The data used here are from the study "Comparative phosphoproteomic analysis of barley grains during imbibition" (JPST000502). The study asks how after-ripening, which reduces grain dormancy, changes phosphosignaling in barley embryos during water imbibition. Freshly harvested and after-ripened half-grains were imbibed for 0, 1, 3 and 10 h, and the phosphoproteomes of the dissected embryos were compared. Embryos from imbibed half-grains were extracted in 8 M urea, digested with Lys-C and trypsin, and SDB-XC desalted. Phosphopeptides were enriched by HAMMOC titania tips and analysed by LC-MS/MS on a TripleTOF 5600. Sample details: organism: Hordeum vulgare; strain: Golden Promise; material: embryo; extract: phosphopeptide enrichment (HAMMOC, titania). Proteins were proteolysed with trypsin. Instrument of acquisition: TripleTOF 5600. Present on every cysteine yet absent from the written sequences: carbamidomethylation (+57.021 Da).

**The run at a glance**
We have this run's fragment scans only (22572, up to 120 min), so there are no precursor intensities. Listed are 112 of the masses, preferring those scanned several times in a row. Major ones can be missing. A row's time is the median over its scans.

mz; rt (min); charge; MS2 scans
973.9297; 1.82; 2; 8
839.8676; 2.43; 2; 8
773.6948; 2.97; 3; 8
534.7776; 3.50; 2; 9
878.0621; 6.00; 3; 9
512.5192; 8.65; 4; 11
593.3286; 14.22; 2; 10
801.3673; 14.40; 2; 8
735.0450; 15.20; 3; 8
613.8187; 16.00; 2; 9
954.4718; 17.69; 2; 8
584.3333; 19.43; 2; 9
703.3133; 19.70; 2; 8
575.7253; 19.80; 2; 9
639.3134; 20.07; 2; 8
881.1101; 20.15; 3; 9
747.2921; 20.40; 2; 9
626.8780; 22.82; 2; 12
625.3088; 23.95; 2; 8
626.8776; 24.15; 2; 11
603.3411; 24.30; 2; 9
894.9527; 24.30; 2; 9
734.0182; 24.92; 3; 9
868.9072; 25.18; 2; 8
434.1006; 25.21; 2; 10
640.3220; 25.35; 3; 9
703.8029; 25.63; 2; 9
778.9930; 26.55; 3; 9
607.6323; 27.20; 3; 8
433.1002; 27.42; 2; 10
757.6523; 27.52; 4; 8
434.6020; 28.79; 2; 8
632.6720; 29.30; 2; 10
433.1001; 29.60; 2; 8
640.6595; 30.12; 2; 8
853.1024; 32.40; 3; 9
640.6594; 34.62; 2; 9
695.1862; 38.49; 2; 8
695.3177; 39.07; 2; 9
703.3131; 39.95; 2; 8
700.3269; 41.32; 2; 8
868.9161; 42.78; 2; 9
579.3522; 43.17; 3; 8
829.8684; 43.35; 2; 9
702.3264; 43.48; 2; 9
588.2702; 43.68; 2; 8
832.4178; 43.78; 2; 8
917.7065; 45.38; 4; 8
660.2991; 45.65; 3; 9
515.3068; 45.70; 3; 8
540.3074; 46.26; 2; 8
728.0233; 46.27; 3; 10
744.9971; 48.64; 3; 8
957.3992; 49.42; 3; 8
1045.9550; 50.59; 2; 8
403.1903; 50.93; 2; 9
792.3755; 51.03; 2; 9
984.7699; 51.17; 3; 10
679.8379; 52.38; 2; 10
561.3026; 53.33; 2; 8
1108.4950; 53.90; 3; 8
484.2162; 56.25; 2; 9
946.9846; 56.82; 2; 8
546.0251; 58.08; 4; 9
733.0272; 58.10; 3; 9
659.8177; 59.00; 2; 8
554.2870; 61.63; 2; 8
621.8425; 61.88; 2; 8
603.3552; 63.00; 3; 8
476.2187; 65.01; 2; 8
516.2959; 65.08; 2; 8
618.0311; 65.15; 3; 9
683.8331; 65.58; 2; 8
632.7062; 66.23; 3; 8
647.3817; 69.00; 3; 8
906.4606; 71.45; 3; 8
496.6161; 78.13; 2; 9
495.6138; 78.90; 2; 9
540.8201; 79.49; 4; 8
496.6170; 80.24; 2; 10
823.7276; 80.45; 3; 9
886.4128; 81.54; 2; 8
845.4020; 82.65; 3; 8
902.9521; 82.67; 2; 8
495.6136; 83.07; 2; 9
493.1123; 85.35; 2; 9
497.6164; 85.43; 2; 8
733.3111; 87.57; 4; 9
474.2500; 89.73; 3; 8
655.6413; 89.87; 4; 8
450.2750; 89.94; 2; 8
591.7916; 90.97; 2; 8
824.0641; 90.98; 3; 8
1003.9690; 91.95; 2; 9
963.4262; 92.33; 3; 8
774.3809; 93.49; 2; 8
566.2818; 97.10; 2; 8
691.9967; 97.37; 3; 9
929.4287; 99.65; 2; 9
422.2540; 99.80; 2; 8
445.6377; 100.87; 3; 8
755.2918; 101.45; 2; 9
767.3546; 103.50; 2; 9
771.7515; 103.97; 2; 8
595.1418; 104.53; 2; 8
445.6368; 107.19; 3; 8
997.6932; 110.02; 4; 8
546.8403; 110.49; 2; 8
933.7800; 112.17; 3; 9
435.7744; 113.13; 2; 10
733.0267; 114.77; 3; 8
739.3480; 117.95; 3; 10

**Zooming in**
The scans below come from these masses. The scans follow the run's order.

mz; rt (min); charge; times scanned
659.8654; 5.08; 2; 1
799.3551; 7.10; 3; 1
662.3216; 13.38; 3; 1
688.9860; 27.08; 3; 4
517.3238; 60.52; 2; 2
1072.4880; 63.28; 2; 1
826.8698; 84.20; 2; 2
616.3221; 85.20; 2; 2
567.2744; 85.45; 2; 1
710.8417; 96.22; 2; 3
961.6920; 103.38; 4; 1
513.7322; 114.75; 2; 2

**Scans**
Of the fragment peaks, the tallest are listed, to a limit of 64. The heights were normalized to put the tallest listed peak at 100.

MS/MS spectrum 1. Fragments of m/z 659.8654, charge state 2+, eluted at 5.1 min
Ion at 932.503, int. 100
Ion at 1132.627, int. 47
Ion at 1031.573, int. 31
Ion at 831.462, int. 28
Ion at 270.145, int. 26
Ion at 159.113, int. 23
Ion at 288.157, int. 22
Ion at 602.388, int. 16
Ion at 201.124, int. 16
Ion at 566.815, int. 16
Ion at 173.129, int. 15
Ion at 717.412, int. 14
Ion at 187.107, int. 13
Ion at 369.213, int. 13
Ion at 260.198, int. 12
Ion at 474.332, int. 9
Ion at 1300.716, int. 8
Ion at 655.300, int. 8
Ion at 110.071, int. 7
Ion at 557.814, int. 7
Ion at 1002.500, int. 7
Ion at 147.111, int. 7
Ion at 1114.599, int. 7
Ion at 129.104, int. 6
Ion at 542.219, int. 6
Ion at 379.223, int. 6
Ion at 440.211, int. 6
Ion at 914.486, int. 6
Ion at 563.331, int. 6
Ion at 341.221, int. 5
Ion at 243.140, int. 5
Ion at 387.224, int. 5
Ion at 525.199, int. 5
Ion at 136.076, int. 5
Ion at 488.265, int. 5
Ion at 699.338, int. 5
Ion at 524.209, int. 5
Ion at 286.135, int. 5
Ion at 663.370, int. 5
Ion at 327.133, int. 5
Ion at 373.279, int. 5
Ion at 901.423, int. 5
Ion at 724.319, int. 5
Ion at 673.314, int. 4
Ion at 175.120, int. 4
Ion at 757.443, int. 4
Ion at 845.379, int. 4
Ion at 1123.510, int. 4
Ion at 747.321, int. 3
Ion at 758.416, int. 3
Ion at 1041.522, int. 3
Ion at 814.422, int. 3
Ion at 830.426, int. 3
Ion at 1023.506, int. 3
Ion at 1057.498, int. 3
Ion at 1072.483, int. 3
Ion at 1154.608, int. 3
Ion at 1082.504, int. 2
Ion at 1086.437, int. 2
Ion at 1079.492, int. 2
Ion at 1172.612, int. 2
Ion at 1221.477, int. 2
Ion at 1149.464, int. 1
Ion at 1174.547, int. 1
Best match: SVTVTNDGATILK
Estimated confidence: 0.99
Fragment annotation:
  129.104 y(1)-H2O
  147.111 y(1)
  159.113 a(2)
  173.129 internal VT-CO
  187.107 b(2)
  201.124 internal VT
  260.198 y(2)
  270.145 b(3)-H2O
  288.157 b(3)
  369.213 b(4)-H2O
  373.279 y(3)
  387.224 b(4)
  474.332 y(4)
  488.265 b(5)
  557.814 y(11)-H2O^2
  566.815 y(11)^2
  602.388 y(6)
  699.338 b(7)-H2O
  717.412 y(7)
  814.422 y(8)-NH3
  831.462 y(8)
  914.486 y(9)-H2O
  932.503 y(9)
  1031.573 y(10)
  1041.522 b(11)-H2O
  1114.599 y(11)-H2O
  1132.627 y(11)
  1154.608 b(12)-H2O
  1172.612 b(12)

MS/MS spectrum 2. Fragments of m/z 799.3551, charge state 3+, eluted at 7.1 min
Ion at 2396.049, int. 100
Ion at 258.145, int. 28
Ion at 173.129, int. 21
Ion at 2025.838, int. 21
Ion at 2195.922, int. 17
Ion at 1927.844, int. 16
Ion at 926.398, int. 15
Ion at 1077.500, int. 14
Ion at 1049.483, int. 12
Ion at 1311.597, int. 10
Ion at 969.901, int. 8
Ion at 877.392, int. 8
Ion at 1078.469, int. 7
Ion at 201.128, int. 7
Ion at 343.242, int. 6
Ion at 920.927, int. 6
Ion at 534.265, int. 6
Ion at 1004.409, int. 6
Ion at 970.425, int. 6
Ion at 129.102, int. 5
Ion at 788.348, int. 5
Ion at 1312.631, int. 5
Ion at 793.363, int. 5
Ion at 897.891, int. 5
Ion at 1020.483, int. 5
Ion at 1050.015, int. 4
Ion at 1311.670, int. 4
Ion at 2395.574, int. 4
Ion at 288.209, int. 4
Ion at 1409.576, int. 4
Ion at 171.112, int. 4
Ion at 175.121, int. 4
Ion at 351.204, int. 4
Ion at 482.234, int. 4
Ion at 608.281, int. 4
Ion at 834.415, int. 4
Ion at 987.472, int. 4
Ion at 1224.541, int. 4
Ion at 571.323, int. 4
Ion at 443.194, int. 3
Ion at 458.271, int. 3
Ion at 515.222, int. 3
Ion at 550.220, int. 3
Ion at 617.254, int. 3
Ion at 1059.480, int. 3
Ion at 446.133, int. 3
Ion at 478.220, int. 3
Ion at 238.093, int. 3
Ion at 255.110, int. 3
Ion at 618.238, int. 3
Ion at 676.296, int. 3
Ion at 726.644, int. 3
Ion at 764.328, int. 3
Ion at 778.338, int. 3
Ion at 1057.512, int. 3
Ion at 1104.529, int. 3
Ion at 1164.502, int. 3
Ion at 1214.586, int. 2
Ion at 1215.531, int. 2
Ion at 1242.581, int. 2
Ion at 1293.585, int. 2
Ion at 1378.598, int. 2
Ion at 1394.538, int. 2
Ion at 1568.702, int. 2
Best match: SIGLSSGGAEQPHGGEGGSVGGS(ph)FGK
Estimated confidence: 0.80
Not ruled out: SIGLSSGGAEQPHGGEGGS(ph)VGGSFGK (prob. 0.15)
The site of the modification is ambiguous.
Fragment annotation, taking the likeliest candidate:
  129.102 y(1)-H2O
  171.112 internal IG
  173.129 a(2)
  258.145 b(3)
  351.204 y(3)
  482.234 y(11)-H3PO4^2
  534.265 y(6)-H3PO4
  793.363 p-H2O^3
  834.415 y(10)-H3PO4
  877.392 y(20)-H3PO4^2
  897.891 y(19)^2
  920.927 y(21)-H3PO4^2
  926.398 y(20)^2
  969.901 y(21)^2
  987.472 b(11)
  1004.409 y(22)-H2O^2
  1020.483 y(12)-H3PO4
  1049.483 y(24)-H3PO4^2
  1077.500 y(13)-H3PO4
  1311.597 y(15)-H3PO4
  1409.576 y(15)
  1568.702 y(17)-H3PO4
  1927.844 y(22)-H3PO4
  2025.838 y(22)
  2195.922 y(24)
  2396.049 p

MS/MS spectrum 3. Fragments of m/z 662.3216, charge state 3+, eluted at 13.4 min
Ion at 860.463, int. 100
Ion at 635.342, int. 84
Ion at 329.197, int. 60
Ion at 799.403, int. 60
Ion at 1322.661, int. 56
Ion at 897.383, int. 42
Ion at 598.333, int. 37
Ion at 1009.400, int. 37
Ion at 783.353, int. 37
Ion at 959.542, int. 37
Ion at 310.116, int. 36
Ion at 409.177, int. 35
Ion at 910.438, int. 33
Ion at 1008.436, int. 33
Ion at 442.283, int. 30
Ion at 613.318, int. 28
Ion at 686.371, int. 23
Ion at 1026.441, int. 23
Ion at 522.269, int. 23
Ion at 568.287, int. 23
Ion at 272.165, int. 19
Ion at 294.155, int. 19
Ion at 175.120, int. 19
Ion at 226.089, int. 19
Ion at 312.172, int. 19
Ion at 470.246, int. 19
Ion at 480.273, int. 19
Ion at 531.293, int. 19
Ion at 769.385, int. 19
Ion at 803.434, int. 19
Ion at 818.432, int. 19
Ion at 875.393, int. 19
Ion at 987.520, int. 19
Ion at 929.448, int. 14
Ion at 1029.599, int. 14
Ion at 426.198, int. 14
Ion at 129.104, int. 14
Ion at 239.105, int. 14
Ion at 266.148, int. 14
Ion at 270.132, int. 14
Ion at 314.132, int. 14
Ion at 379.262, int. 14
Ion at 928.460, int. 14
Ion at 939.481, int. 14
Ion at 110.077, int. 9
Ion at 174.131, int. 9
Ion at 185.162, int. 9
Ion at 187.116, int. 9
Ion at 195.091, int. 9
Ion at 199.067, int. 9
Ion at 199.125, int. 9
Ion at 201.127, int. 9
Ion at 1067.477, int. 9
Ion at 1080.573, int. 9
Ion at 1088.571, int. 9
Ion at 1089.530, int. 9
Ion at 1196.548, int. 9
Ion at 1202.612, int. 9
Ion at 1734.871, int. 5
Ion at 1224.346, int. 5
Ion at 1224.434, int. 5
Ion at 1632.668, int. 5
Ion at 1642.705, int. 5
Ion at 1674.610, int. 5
Best match: IVGHDIPAGVENSSS(ph)LGPR
Estimated confidence: 0.60
Not ruled out: IVGHDIPAGVENSS(ph)SLGPR (prob. 0.35)
The site of the modification is ambiguous.
Fragment annotation, taking the likeliest candidate:
  175.120 y(1)
  185.162 a(2)
  294.155 internal VGH
  310.116 internal GHD
  312.172 y(3)-NH3
  329.197 y(3)
  442.283 y(4)
  480.273 b(10)^2
  522.269 b(5)
  598.333 y(6)-H3PO4
  635.342 b(6)
  783.353 y(7)
  799.403 y(8)-H3PO4
  803.434 b(8)
  860.463 b(9)
  897.383 y(8)
  928.460 y(9)-H3PO4
  959.542 b(10)
  1009.400 y(9)-NH3
  1026.441 y(9)
  1088.571 b(11)
  1202.612 b(12)

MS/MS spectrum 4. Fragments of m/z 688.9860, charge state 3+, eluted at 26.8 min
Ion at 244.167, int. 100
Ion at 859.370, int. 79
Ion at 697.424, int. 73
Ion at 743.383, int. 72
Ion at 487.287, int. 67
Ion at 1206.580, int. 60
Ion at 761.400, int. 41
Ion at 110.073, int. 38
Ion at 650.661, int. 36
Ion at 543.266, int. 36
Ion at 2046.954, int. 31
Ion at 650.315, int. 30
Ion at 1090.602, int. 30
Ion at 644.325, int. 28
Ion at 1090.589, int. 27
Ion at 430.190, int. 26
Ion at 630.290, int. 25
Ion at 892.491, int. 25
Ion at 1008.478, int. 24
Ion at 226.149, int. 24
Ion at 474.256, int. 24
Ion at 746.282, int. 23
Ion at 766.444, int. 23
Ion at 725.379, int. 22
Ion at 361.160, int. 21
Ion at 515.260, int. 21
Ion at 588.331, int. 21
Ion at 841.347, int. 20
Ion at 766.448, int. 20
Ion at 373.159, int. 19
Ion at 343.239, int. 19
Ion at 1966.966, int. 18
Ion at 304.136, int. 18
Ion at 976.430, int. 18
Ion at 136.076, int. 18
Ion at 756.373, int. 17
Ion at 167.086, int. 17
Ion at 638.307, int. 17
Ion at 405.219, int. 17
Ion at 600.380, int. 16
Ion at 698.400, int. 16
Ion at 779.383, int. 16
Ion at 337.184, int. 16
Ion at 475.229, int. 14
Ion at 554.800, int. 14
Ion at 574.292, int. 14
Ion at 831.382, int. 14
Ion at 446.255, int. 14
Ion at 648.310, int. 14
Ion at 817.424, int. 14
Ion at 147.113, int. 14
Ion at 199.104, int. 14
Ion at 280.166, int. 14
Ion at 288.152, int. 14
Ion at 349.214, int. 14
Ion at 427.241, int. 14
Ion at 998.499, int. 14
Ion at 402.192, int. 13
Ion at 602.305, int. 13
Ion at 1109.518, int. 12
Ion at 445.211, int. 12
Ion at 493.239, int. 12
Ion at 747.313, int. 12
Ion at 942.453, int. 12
Best match: LSSS(ph)PHGIPTGSS(ph)PIGSVPK
Estimated confidence: 0.75
Not ruled out: LS(ph)SSPHGIPTGSS(ph)PIGSVPK (prob. 0.10); LSS(ph)SPHGIPTGSS(ph)PIGSVPK (prob. 0.10)
The site of the modification is ambiguous.
Fragment annotation, taking the likeliest candidate:
  110.073 H immonium
  147.113 y(1)
  244.167 y(2)
  288.152 b(3)
  343.239 y(3)
  349.214 y(7)^2
  427.241 y(9)-H3PO4^2
  430.190 b(8)^2
  487.287 y(5)
  554.800 y(12)-H3PO4^2
  600.380 y(6)
  648.310 b(7)-H3PO4
  697.424 y(7)
  746.282 b(7)
  761.400 b(8)-H3PO4
  766.444 y(8)-H3PO4
  841.347 b(8)-H2O
  859.370 b(8)
  976.430 y(19)^2
  1008.478 y(10)
  1109.518 y(11)
  1206.580 y(12)

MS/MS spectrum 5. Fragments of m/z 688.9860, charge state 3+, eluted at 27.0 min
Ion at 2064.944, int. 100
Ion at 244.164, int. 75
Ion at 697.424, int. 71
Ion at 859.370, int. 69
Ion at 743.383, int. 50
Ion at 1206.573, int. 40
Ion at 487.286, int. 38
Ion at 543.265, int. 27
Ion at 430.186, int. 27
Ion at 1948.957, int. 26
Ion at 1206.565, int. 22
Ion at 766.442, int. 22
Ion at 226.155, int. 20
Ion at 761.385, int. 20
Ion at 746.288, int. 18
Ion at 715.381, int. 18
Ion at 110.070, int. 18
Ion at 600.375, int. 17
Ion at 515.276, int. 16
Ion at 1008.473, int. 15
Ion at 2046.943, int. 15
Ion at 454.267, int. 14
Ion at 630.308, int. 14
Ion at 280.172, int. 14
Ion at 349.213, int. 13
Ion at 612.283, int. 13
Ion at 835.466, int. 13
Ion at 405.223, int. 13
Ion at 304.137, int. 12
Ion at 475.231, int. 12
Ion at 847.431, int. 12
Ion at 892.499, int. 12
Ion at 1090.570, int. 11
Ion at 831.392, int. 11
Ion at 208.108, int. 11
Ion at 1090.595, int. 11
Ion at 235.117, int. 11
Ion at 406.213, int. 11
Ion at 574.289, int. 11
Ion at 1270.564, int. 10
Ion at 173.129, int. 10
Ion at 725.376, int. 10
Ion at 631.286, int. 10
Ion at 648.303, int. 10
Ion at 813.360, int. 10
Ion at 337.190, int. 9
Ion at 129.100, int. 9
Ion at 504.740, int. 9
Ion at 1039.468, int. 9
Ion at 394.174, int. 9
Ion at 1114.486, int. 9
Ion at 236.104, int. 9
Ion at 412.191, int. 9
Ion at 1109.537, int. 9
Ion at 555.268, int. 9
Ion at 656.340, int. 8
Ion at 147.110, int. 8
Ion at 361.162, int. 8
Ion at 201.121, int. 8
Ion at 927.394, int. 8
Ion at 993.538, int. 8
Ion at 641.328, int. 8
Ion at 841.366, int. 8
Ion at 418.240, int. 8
Best match: LSSS(ph)PHGIPTGSS(ph)PIGSVPK
Estimated confidence: 0.70
Not ruled out: LSS(ph)SPHGIPTGSS(ph)PIGSVPK (prob. 0.15); LSSS(ph)PHGIPTGS(ph)SPIGSVPK (prob. 0.05)
The site of the modification is ambiguous.
Fragment annotation, taking the likeliest candidate:
  110.070 H immonium
  129.100 y(1)-H2O
  147.110 y(1)
  173.129 a(2)
  201.121 b(2)
  226.155 y(2)-H2O
  235.117 internal PH
  244.164 y(2)
  349.213 y(7)^2
  405.223 internal PHGI
  430.186 b(8)^2
  454.267 internal PIGSV
  487.286 y(5)
  504.740 y(10)^2
  555.268 y(11)^2
  600.375 y(6)
  648.303 b(7)-H3PO4
  697.424 y(7)
  746.288 b(7)
  761.385 b(8)-H3PO4
  766.442 y(8)-H3PO4
  841.366 b(8)-H2O
  859.370 b(8)
  1008.473 y(10)
  1039.468 b(10)-H2O
  1109.537 y(11)
  1114.486 b(11)
  1206.573 y(12)
  1270.564 b(13)-H3PO4
  2064.944 p

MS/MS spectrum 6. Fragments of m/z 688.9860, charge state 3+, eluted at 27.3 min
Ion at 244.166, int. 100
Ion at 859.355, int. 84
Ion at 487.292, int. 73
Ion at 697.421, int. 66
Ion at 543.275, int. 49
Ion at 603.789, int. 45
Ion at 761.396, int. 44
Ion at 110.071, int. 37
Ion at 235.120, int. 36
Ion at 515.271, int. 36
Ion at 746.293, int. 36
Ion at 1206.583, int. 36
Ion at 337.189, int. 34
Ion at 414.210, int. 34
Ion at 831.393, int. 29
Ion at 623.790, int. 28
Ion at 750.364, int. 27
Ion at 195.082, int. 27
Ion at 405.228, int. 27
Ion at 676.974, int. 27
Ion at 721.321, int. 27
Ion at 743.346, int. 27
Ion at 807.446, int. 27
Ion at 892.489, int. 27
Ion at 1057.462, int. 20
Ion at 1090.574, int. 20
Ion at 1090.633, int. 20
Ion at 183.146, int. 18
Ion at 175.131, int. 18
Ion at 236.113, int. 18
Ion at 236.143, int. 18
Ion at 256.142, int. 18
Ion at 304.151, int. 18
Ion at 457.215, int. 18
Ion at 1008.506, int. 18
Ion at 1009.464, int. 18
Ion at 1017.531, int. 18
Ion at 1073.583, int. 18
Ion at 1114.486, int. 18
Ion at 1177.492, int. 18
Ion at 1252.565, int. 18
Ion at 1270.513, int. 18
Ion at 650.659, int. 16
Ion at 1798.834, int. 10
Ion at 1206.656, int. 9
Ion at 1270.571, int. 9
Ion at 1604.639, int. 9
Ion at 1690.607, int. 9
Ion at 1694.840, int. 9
Best match: LSSS(ph)PHGIPTGSS(ph)PIGSVPK
Estimated confidence: 0.40
Not ruled out: LS(ph)SSPHGIPTGSS(ph)PIGSVPK (prob. 0.15); LSS(ph)SPHGIPTGSS(ph)PIGSVPK (prob. 0.10); LSSS(ph)PHGIPTGS(ph)SPIGSVPK (prob. 0.10)
The site of the modification is ambiguous.
Fragment annotation, taking the likeliest candidate:
  110.071 H immonium
  244.166 y(2)
  487.292 y(5)
  603.789 y(12)^2
  697.421 y(7)
  746.293 b(7)
  761.396 b(8)-H3PO4
  859.355 b(8)
  1057.462 b(10)
  1114.486 b(11)
  1206.583 y(12)
  1270.571 b(13)-H3PO4

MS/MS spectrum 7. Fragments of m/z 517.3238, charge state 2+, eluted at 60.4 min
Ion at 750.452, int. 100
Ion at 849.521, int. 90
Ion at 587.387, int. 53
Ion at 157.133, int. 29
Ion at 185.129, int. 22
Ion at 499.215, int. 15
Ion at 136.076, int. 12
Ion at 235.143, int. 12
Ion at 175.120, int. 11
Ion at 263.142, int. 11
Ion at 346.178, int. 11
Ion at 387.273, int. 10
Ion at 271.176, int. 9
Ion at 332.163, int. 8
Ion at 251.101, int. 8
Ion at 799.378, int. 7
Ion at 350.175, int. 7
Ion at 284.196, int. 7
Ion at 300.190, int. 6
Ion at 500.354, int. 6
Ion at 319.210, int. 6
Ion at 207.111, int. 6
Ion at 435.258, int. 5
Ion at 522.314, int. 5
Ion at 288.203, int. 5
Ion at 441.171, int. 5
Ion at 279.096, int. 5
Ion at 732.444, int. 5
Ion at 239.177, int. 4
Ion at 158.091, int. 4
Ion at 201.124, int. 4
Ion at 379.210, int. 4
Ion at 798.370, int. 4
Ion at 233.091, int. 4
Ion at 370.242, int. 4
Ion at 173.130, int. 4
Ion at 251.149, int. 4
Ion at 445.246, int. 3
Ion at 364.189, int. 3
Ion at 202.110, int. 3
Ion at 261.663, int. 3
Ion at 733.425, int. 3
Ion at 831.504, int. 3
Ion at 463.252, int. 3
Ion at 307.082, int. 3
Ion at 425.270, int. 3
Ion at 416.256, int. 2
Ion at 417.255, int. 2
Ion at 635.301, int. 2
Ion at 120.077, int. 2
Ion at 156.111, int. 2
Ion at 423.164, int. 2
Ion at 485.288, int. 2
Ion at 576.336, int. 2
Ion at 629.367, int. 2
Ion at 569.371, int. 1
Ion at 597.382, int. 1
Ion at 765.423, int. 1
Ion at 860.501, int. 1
Best match: none found

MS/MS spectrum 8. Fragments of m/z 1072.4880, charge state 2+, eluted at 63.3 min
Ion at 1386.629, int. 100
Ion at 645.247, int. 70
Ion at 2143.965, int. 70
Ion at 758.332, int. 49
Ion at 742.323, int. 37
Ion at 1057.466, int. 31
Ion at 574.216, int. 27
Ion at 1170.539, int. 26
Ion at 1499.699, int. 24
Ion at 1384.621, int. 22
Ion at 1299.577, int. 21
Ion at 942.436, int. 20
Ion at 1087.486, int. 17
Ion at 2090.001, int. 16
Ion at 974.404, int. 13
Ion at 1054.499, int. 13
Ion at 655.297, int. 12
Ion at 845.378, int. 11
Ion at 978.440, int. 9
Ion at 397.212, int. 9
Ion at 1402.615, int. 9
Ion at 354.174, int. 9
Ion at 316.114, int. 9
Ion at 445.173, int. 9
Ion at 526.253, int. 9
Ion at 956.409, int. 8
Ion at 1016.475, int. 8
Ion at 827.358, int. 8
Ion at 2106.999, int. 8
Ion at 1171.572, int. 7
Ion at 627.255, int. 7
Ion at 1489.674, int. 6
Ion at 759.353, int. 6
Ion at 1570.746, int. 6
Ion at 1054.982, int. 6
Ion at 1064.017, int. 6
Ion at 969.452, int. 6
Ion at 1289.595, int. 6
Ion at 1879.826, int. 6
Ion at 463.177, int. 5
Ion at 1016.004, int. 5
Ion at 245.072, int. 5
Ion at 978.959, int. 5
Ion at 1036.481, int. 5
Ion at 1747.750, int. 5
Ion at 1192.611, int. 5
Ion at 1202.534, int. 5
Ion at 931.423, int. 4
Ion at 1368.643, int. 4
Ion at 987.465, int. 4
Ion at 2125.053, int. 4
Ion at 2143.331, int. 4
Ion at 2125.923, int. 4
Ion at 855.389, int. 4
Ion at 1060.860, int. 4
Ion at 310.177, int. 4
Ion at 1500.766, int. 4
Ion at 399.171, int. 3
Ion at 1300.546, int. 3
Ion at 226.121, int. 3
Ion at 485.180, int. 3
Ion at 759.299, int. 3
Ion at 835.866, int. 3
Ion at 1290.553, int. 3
Best match: (pyro)-QAFDEAISELDSLSEESYK
Estimated confidence: 0.90
Fragment annotation:
  310.177 y(2)
  316.114 internal DEA
  397.212 y(3)
  445.173 b(4)
  526.253 y(4)
  574.216 b(5)
  645.247 b(6)
  655.297 y(5)
  742.323 y(6)
  758.332 b(7)
  827.358 b(8)-H2O
  845.378 b(8)
  942.436 y(8)
  956.409 b(9)-H2O
  974.404 b(9)
  1057.466 y(9)
  1087.486 b(10)
  1170.539 y(10)
  1202.534 b(11)
  1299.577 y(11)
  1368.643 y(12)-H2O
  1384.621 b(13)-H2O
  1386.629 y(12)
  1402.615 b(13)
  1489.674 b(14)
  1499.699 y(13)
  1570.746 y(14)
  1747.750 b(16)

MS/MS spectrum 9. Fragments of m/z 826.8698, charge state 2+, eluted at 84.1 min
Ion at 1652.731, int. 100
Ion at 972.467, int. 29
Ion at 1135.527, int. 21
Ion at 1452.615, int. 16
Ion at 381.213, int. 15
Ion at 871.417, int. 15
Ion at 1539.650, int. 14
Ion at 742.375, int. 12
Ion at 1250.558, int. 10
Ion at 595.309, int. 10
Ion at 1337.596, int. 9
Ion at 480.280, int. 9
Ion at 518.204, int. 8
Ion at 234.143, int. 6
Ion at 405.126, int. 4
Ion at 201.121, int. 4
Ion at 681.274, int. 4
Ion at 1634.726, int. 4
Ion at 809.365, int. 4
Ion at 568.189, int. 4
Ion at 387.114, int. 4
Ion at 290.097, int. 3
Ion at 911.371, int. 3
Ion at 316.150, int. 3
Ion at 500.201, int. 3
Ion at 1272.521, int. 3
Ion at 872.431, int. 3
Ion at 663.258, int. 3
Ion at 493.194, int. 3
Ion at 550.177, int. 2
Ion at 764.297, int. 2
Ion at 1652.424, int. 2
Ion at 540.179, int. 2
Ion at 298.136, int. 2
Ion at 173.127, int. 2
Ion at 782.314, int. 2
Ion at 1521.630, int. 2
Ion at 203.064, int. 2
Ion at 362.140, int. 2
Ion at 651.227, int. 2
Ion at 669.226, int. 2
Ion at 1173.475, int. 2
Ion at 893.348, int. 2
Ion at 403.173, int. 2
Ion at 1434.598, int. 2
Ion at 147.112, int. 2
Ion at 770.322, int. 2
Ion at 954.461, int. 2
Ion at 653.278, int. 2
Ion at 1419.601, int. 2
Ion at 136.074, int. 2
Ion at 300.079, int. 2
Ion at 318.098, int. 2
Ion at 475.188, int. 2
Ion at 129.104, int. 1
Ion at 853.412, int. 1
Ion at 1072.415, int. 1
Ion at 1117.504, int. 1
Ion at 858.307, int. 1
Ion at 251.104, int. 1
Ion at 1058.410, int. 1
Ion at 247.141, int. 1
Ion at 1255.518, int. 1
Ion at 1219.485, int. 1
Best match: ISDSDYTEFDVFSK
Estimated confidence: 0.99
Fragment annotation:
  136.074 Y immonium
  147.112 y(1)
  173.127 a(2)
  201.121 b(2)
  203.064 internal SD
  234.143 y(2)
  247.141 internal VF
  290.097 internal SDS
  298.136 b(3)-H2O
  316.150 b(3)
  381.213 y(3)
  405.126 internal SDSD
  480.280 y(4)
  493.194 internal TEFD
  500.201 b(5)-H2O
  518.204 b(5)
  595.309 y(5)
  653.278 a(6)
  663.258 b(6)-H2O
  681.274 b(6)
  742.375 y(6)
  764.297 b(7)-H2O
  770.322 y(13)^2
  782.314 b(7)
  853.412 y(7)-H2O
  871.417 y(7)
  893.348 b(8)-H2O
  911.371 b(8)
  954.461 y(8)-H2O
  972.467 y(8)
  1117.504 y(9)-H2O
  1135.527 y(9)
  1173.475 b(10)
  1250.558 y(10)
  1272.521 b(11)
  1337.596 y(11)
  1419.601 b(12)
  1434.598 y(12)-H2O
  1452.615 y(12)
  1521.630 y(13)-H2O
  1539.650 y(13)
  1652.731 p

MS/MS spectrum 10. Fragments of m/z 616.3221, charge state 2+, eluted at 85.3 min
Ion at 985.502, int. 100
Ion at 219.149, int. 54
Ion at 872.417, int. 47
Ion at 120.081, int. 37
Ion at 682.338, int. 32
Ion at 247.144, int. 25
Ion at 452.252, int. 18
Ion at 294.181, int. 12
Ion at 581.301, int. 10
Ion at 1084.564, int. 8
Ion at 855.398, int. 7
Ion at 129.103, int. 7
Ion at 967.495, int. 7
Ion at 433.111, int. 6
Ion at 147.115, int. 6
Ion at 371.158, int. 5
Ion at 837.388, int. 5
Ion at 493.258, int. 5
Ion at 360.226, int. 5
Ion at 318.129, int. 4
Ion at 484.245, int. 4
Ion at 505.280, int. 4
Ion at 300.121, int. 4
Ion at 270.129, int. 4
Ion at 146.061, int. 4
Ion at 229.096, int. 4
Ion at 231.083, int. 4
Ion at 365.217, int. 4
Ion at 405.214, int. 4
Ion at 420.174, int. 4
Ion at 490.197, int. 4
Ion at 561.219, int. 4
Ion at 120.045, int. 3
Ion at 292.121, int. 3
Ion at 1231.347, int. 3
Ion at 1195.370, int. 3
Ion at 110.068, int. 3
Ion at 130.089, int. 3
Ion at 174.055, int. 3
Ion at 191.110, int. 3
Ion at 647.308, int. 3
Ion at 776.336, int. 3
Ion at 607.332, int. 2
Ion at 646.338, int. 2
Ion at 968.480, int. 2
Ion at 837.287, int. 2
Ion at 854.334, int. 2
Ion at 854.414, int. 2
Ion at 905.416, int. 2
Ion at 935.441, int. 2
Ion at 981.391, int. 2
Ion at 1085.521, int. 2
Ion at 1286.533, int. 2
Best match: FVIW(kyn)TESAFK
Estimated confidence: 0.90
Fragment annotation:
  120.081 F immonium
  129.103 y(1)-H2O
  130.089 y(1)-NH3
  147.115 y(1)
  219.149 a(2)
  247.144 b(2)
  294.181 y(2)
  300.121 internal TES-H2O
  318.129 internal TES
  360.226 b(3)
  365.217 y(3)
  405.214 internal IW(kyn)T
  452.252 y(4)
  484.245 y(8)-H2O^2
  493.258 y(8)^2
  581.301 y(5)
  682.338 y(6)
  854.414 y(7)-H2O
  855.398 y(7)-NH3
  872.417 y(7)
  967.495 y(8)-H2O
  968.480 y(8)-NH3
  985.502 y(8)
  1084.564 y(9)
  1085.521 b(9)

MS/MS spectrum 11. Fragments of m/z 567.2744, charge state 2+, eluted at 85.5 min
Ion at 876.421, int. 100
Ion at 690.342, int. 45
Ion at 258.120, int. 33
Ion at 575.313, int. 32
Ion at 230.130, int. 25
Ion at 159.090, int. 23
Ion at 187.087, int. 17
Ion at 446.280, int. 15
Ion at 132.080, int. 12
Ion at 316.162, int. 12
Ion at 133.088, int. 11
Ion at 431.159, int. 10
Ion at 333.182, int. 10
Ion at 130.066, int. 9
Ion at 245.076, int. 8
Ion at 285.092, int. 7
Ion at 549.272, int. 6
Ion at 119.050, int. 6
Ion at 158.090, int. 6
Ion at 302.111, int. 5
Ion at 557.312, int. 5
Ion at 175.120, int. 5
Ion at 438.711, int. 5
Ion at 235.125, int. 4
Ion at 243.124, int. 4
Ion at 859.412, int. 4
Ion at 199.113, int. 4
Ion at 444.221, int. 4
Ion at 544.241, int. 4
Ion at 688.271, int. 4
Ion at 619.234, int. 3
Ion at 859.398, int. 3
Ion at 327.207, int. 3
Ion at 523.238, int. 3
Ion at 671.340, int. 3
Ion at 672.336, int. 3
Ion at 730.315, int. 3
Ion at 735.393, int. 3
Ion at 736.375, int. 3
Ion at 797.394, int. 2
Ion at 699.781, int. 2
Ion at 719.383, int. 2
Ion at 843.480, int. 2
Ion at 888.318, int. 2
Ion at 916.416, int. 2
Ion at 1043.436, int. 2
Best match: AWWDEISAR
Estimated confidence: 0.99
Fragment annotation:
  158.090 y(1)-NH3
  159.090 W immonium
  175.120 y(1)
  230.130 a(2)
  245.076 internal DE
  258.120 b(2)
  302.111 internal WD
  316.162 y(3)-NH3
  333.182 y(3)
  438.711 y(7)^2
  446.280 y(4)
  523.238 y(8)-NH3^2
  544.241 internal WDEI
  557.312 y(5)-H2O
  575.313 y(5)
  672.336 y(6)-H2O
  688.271 b(5)
  690.342 y(6)
  859.398 y(7)-NH3
  876.421 y(7)

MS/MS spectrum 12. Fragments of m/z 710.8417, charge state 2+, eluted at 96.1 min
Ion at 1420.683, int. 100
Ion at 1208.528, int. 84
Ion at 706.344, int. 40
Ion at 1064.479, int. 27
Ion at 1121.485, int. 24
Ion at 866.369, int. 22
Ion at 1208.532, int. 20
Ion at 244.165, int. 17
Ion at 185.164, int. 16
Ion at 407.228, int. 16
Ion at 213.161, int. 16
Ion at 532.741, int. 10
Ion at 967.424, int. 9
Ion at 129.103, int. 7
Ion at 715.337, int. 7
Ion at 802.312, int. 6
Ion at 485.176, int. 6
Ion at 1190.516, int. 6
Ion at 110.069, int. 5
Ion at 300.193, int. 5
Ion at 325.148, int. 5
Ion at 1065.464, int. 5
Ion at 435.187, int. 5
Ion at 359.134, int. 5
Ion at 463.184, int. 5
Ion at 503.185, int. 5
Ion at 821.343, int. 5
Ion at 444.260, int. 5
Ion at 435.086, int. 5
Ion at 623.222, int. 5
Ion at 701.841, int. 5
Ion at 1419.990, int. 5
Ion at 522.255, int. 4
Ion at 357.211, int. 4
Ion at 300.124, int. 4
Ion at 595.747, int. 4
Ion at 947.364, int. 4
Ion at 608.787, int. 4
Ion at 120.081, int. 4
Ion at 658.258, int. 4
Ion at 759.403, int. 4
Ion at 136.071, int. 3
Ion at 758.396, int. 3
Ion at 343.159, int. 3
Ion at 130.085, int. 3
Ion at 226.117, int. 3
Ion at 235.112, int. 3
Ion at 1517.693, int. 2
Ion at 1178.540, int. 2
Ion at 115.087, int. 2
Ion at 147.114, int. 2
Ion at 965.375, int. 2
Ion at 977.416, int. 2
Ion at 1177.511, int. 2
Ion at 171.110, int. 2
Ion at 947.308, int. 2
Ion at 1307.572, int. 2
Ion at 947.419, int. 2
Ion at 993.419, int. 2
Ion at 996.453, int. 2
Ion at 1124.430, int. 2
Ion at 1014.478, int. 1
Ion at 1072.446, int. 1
Best match: no confident match

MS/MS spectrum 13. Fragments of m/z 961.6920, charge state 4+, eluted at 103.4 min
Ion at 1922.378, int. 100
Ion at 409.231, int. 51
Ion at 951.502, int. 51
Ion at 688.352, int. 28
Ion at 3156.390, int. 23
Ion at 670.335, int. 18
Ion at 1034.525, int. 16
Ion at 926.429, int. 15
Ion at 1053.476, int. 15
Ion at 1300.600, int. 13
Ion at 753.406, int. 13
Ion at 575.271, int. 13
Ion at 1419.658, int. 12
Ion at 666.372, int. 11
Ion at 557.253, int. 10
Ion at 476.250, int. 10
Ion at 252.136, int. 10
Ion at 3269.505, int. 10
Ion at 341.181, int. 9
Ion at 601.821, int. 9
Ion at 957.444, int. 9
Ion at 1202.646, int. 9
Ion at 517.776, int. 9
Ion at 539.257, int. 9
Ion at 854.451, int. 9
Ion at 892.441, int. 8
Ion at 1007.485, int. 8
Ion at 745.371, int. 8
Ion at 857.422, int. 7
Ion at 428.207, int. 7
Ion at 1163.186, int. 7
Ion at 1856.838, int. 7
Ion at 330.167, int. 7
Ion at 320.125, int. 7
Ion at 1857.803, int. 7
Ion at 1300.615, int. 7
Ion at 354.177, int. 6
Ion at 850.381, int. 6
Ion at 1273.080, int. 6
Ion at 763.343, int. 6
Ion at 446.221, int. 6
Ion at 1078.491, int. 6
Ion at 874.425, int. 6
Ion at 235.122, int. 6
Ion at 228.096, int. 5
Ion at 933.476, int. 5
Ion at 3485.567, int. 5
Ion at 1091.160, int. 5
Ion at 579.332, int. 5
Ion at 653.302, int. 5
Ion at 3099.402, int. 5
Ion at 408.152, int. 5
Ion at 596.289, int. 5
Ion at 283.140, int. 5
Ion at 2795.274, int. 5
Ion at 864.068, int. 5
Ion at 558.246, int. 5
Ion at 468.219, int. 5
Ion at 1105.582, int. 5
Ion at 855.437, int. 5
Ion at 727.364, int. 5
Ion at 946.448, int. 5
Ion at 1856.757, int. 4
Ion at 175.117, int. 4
Best match: ASSLSELGFDAGGASSGFFRPVADGCPAT(ph)PTSSAVPHR
Estimated confidence: 0.90
Fragment annotation:
  175.117 y(1)
  228.096 b(3)-H2O
  320.125 internal GFD
  330.167 internal LSE
  341.181 b(4)-H2O
  409.231 y(3)
  428.207 b(5)-H2O
  446.221 b(5)
  476.250 y(9)^2
  517.776 y(10)-H3PO4^2
  557.253 b(6)-H2O
  558.246 y(10)-NH3^2
  575.271 b(6)
  579.332 y(5)
  601.821 y(12)-H3PO4^2
  666.372 y(6)
  670.335 b(7)-H2O
  688.352 b(7)
  727.364 b(8)-H2O
  745.371 b(8)
  753.406 y(7)
  854.451 y(8)
  874.425 b(9)-H2O
  892.441 b(9)
  933.476 y(9)-H2O
  946.448 y(28)^3
  951.502 y(9)
  957.444 p-NH3^4
  1007.485 b(10)
  1034.525 y(10)-H3PO4
  1078.491 b(11)
  1105.582 y(11)-H3PO4
  1202.646 y(12)-H3PO4
  1300.600 y(12)
  1419.658 b(16)-H2O
  1922.378 p^2
  2795.274 b(29)-H3PO4
  3099.402 y(30)
  3156.390 y(31)
  3269.505 y(32)
  3485.567 y(34)

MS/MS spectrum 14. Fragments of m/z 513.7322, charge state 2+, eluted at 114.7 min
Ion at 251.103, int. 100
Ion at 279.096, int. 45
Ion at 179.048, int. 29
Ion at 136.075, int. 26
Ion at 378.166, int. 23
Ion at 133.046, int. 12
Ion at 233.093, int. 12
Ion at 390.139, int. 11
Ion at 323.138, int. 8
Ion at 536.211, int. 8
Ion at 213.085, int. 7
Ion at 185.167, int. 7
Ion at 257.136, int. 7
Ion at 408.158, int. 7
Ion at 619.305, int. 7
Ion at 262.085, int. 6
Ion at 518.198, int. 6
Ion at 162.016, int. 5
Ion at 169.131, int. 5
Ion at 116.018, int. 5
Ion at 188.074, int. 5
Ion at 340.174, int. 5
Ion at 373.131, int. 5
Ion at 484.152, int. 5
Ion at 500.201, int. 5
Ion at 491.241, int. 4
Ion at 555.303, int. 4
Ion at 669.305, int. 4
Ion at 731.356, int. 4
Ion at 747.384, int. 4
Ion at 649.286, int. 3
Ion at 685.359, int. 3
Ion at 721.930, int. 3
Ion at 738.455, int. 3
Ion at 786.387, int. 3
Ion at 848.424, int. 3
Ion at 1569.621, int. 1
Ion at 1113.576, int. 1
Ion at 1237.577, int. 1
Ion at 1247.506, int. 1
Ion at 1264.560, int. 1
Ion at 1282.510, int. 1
Best match: DYVLQQTC
Estimated confidence: 0.98
Fragment annotation:
  136.075 Y immonium
  179.048 y(1)
  251.103 a(2)
  262.085 y(2)-H2O
  279.096 b(2)
  378.166 b(3)
  390.139 y(3)-H2O
  408.158 y(3)
  491.241 b(4)
  518.198 y(4)-H2O
  536.211 y(4)
  619.305 b(5)
  649.286 y(5)
  848.424 b(7)

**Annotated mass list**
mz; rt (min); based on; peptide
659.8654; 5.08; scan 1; SVTVTNDGATILK
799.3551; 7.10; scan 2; SIGLSSGGAEQPHGGEGGSVGGS(ph)FGK (site uncertain)
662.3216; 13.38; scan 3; IVGHDIPAGVENSSS(ph)LGPR (site uncertain)
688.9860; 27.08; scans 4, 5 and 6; LSSS(ph)PHGIPTGSS(ph)PIGSVPK (site uncertain)
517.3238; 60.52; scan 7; no label
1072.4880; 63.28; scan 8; (pyro)-QAFDEAISELDSLSEESYK
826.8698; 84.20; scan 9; ISDSDYTEFDVFSK
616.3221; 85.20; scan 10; FVIW(kyn)TESAFK
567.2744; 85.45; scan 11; AWWDEISAR
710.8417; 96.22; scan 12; no label
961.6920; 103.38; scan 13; ASSLSELGFDAGGASSGFFRPVADGCPAT(ph)PTSSAVPHR
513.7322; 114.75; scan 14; DYVLQQTC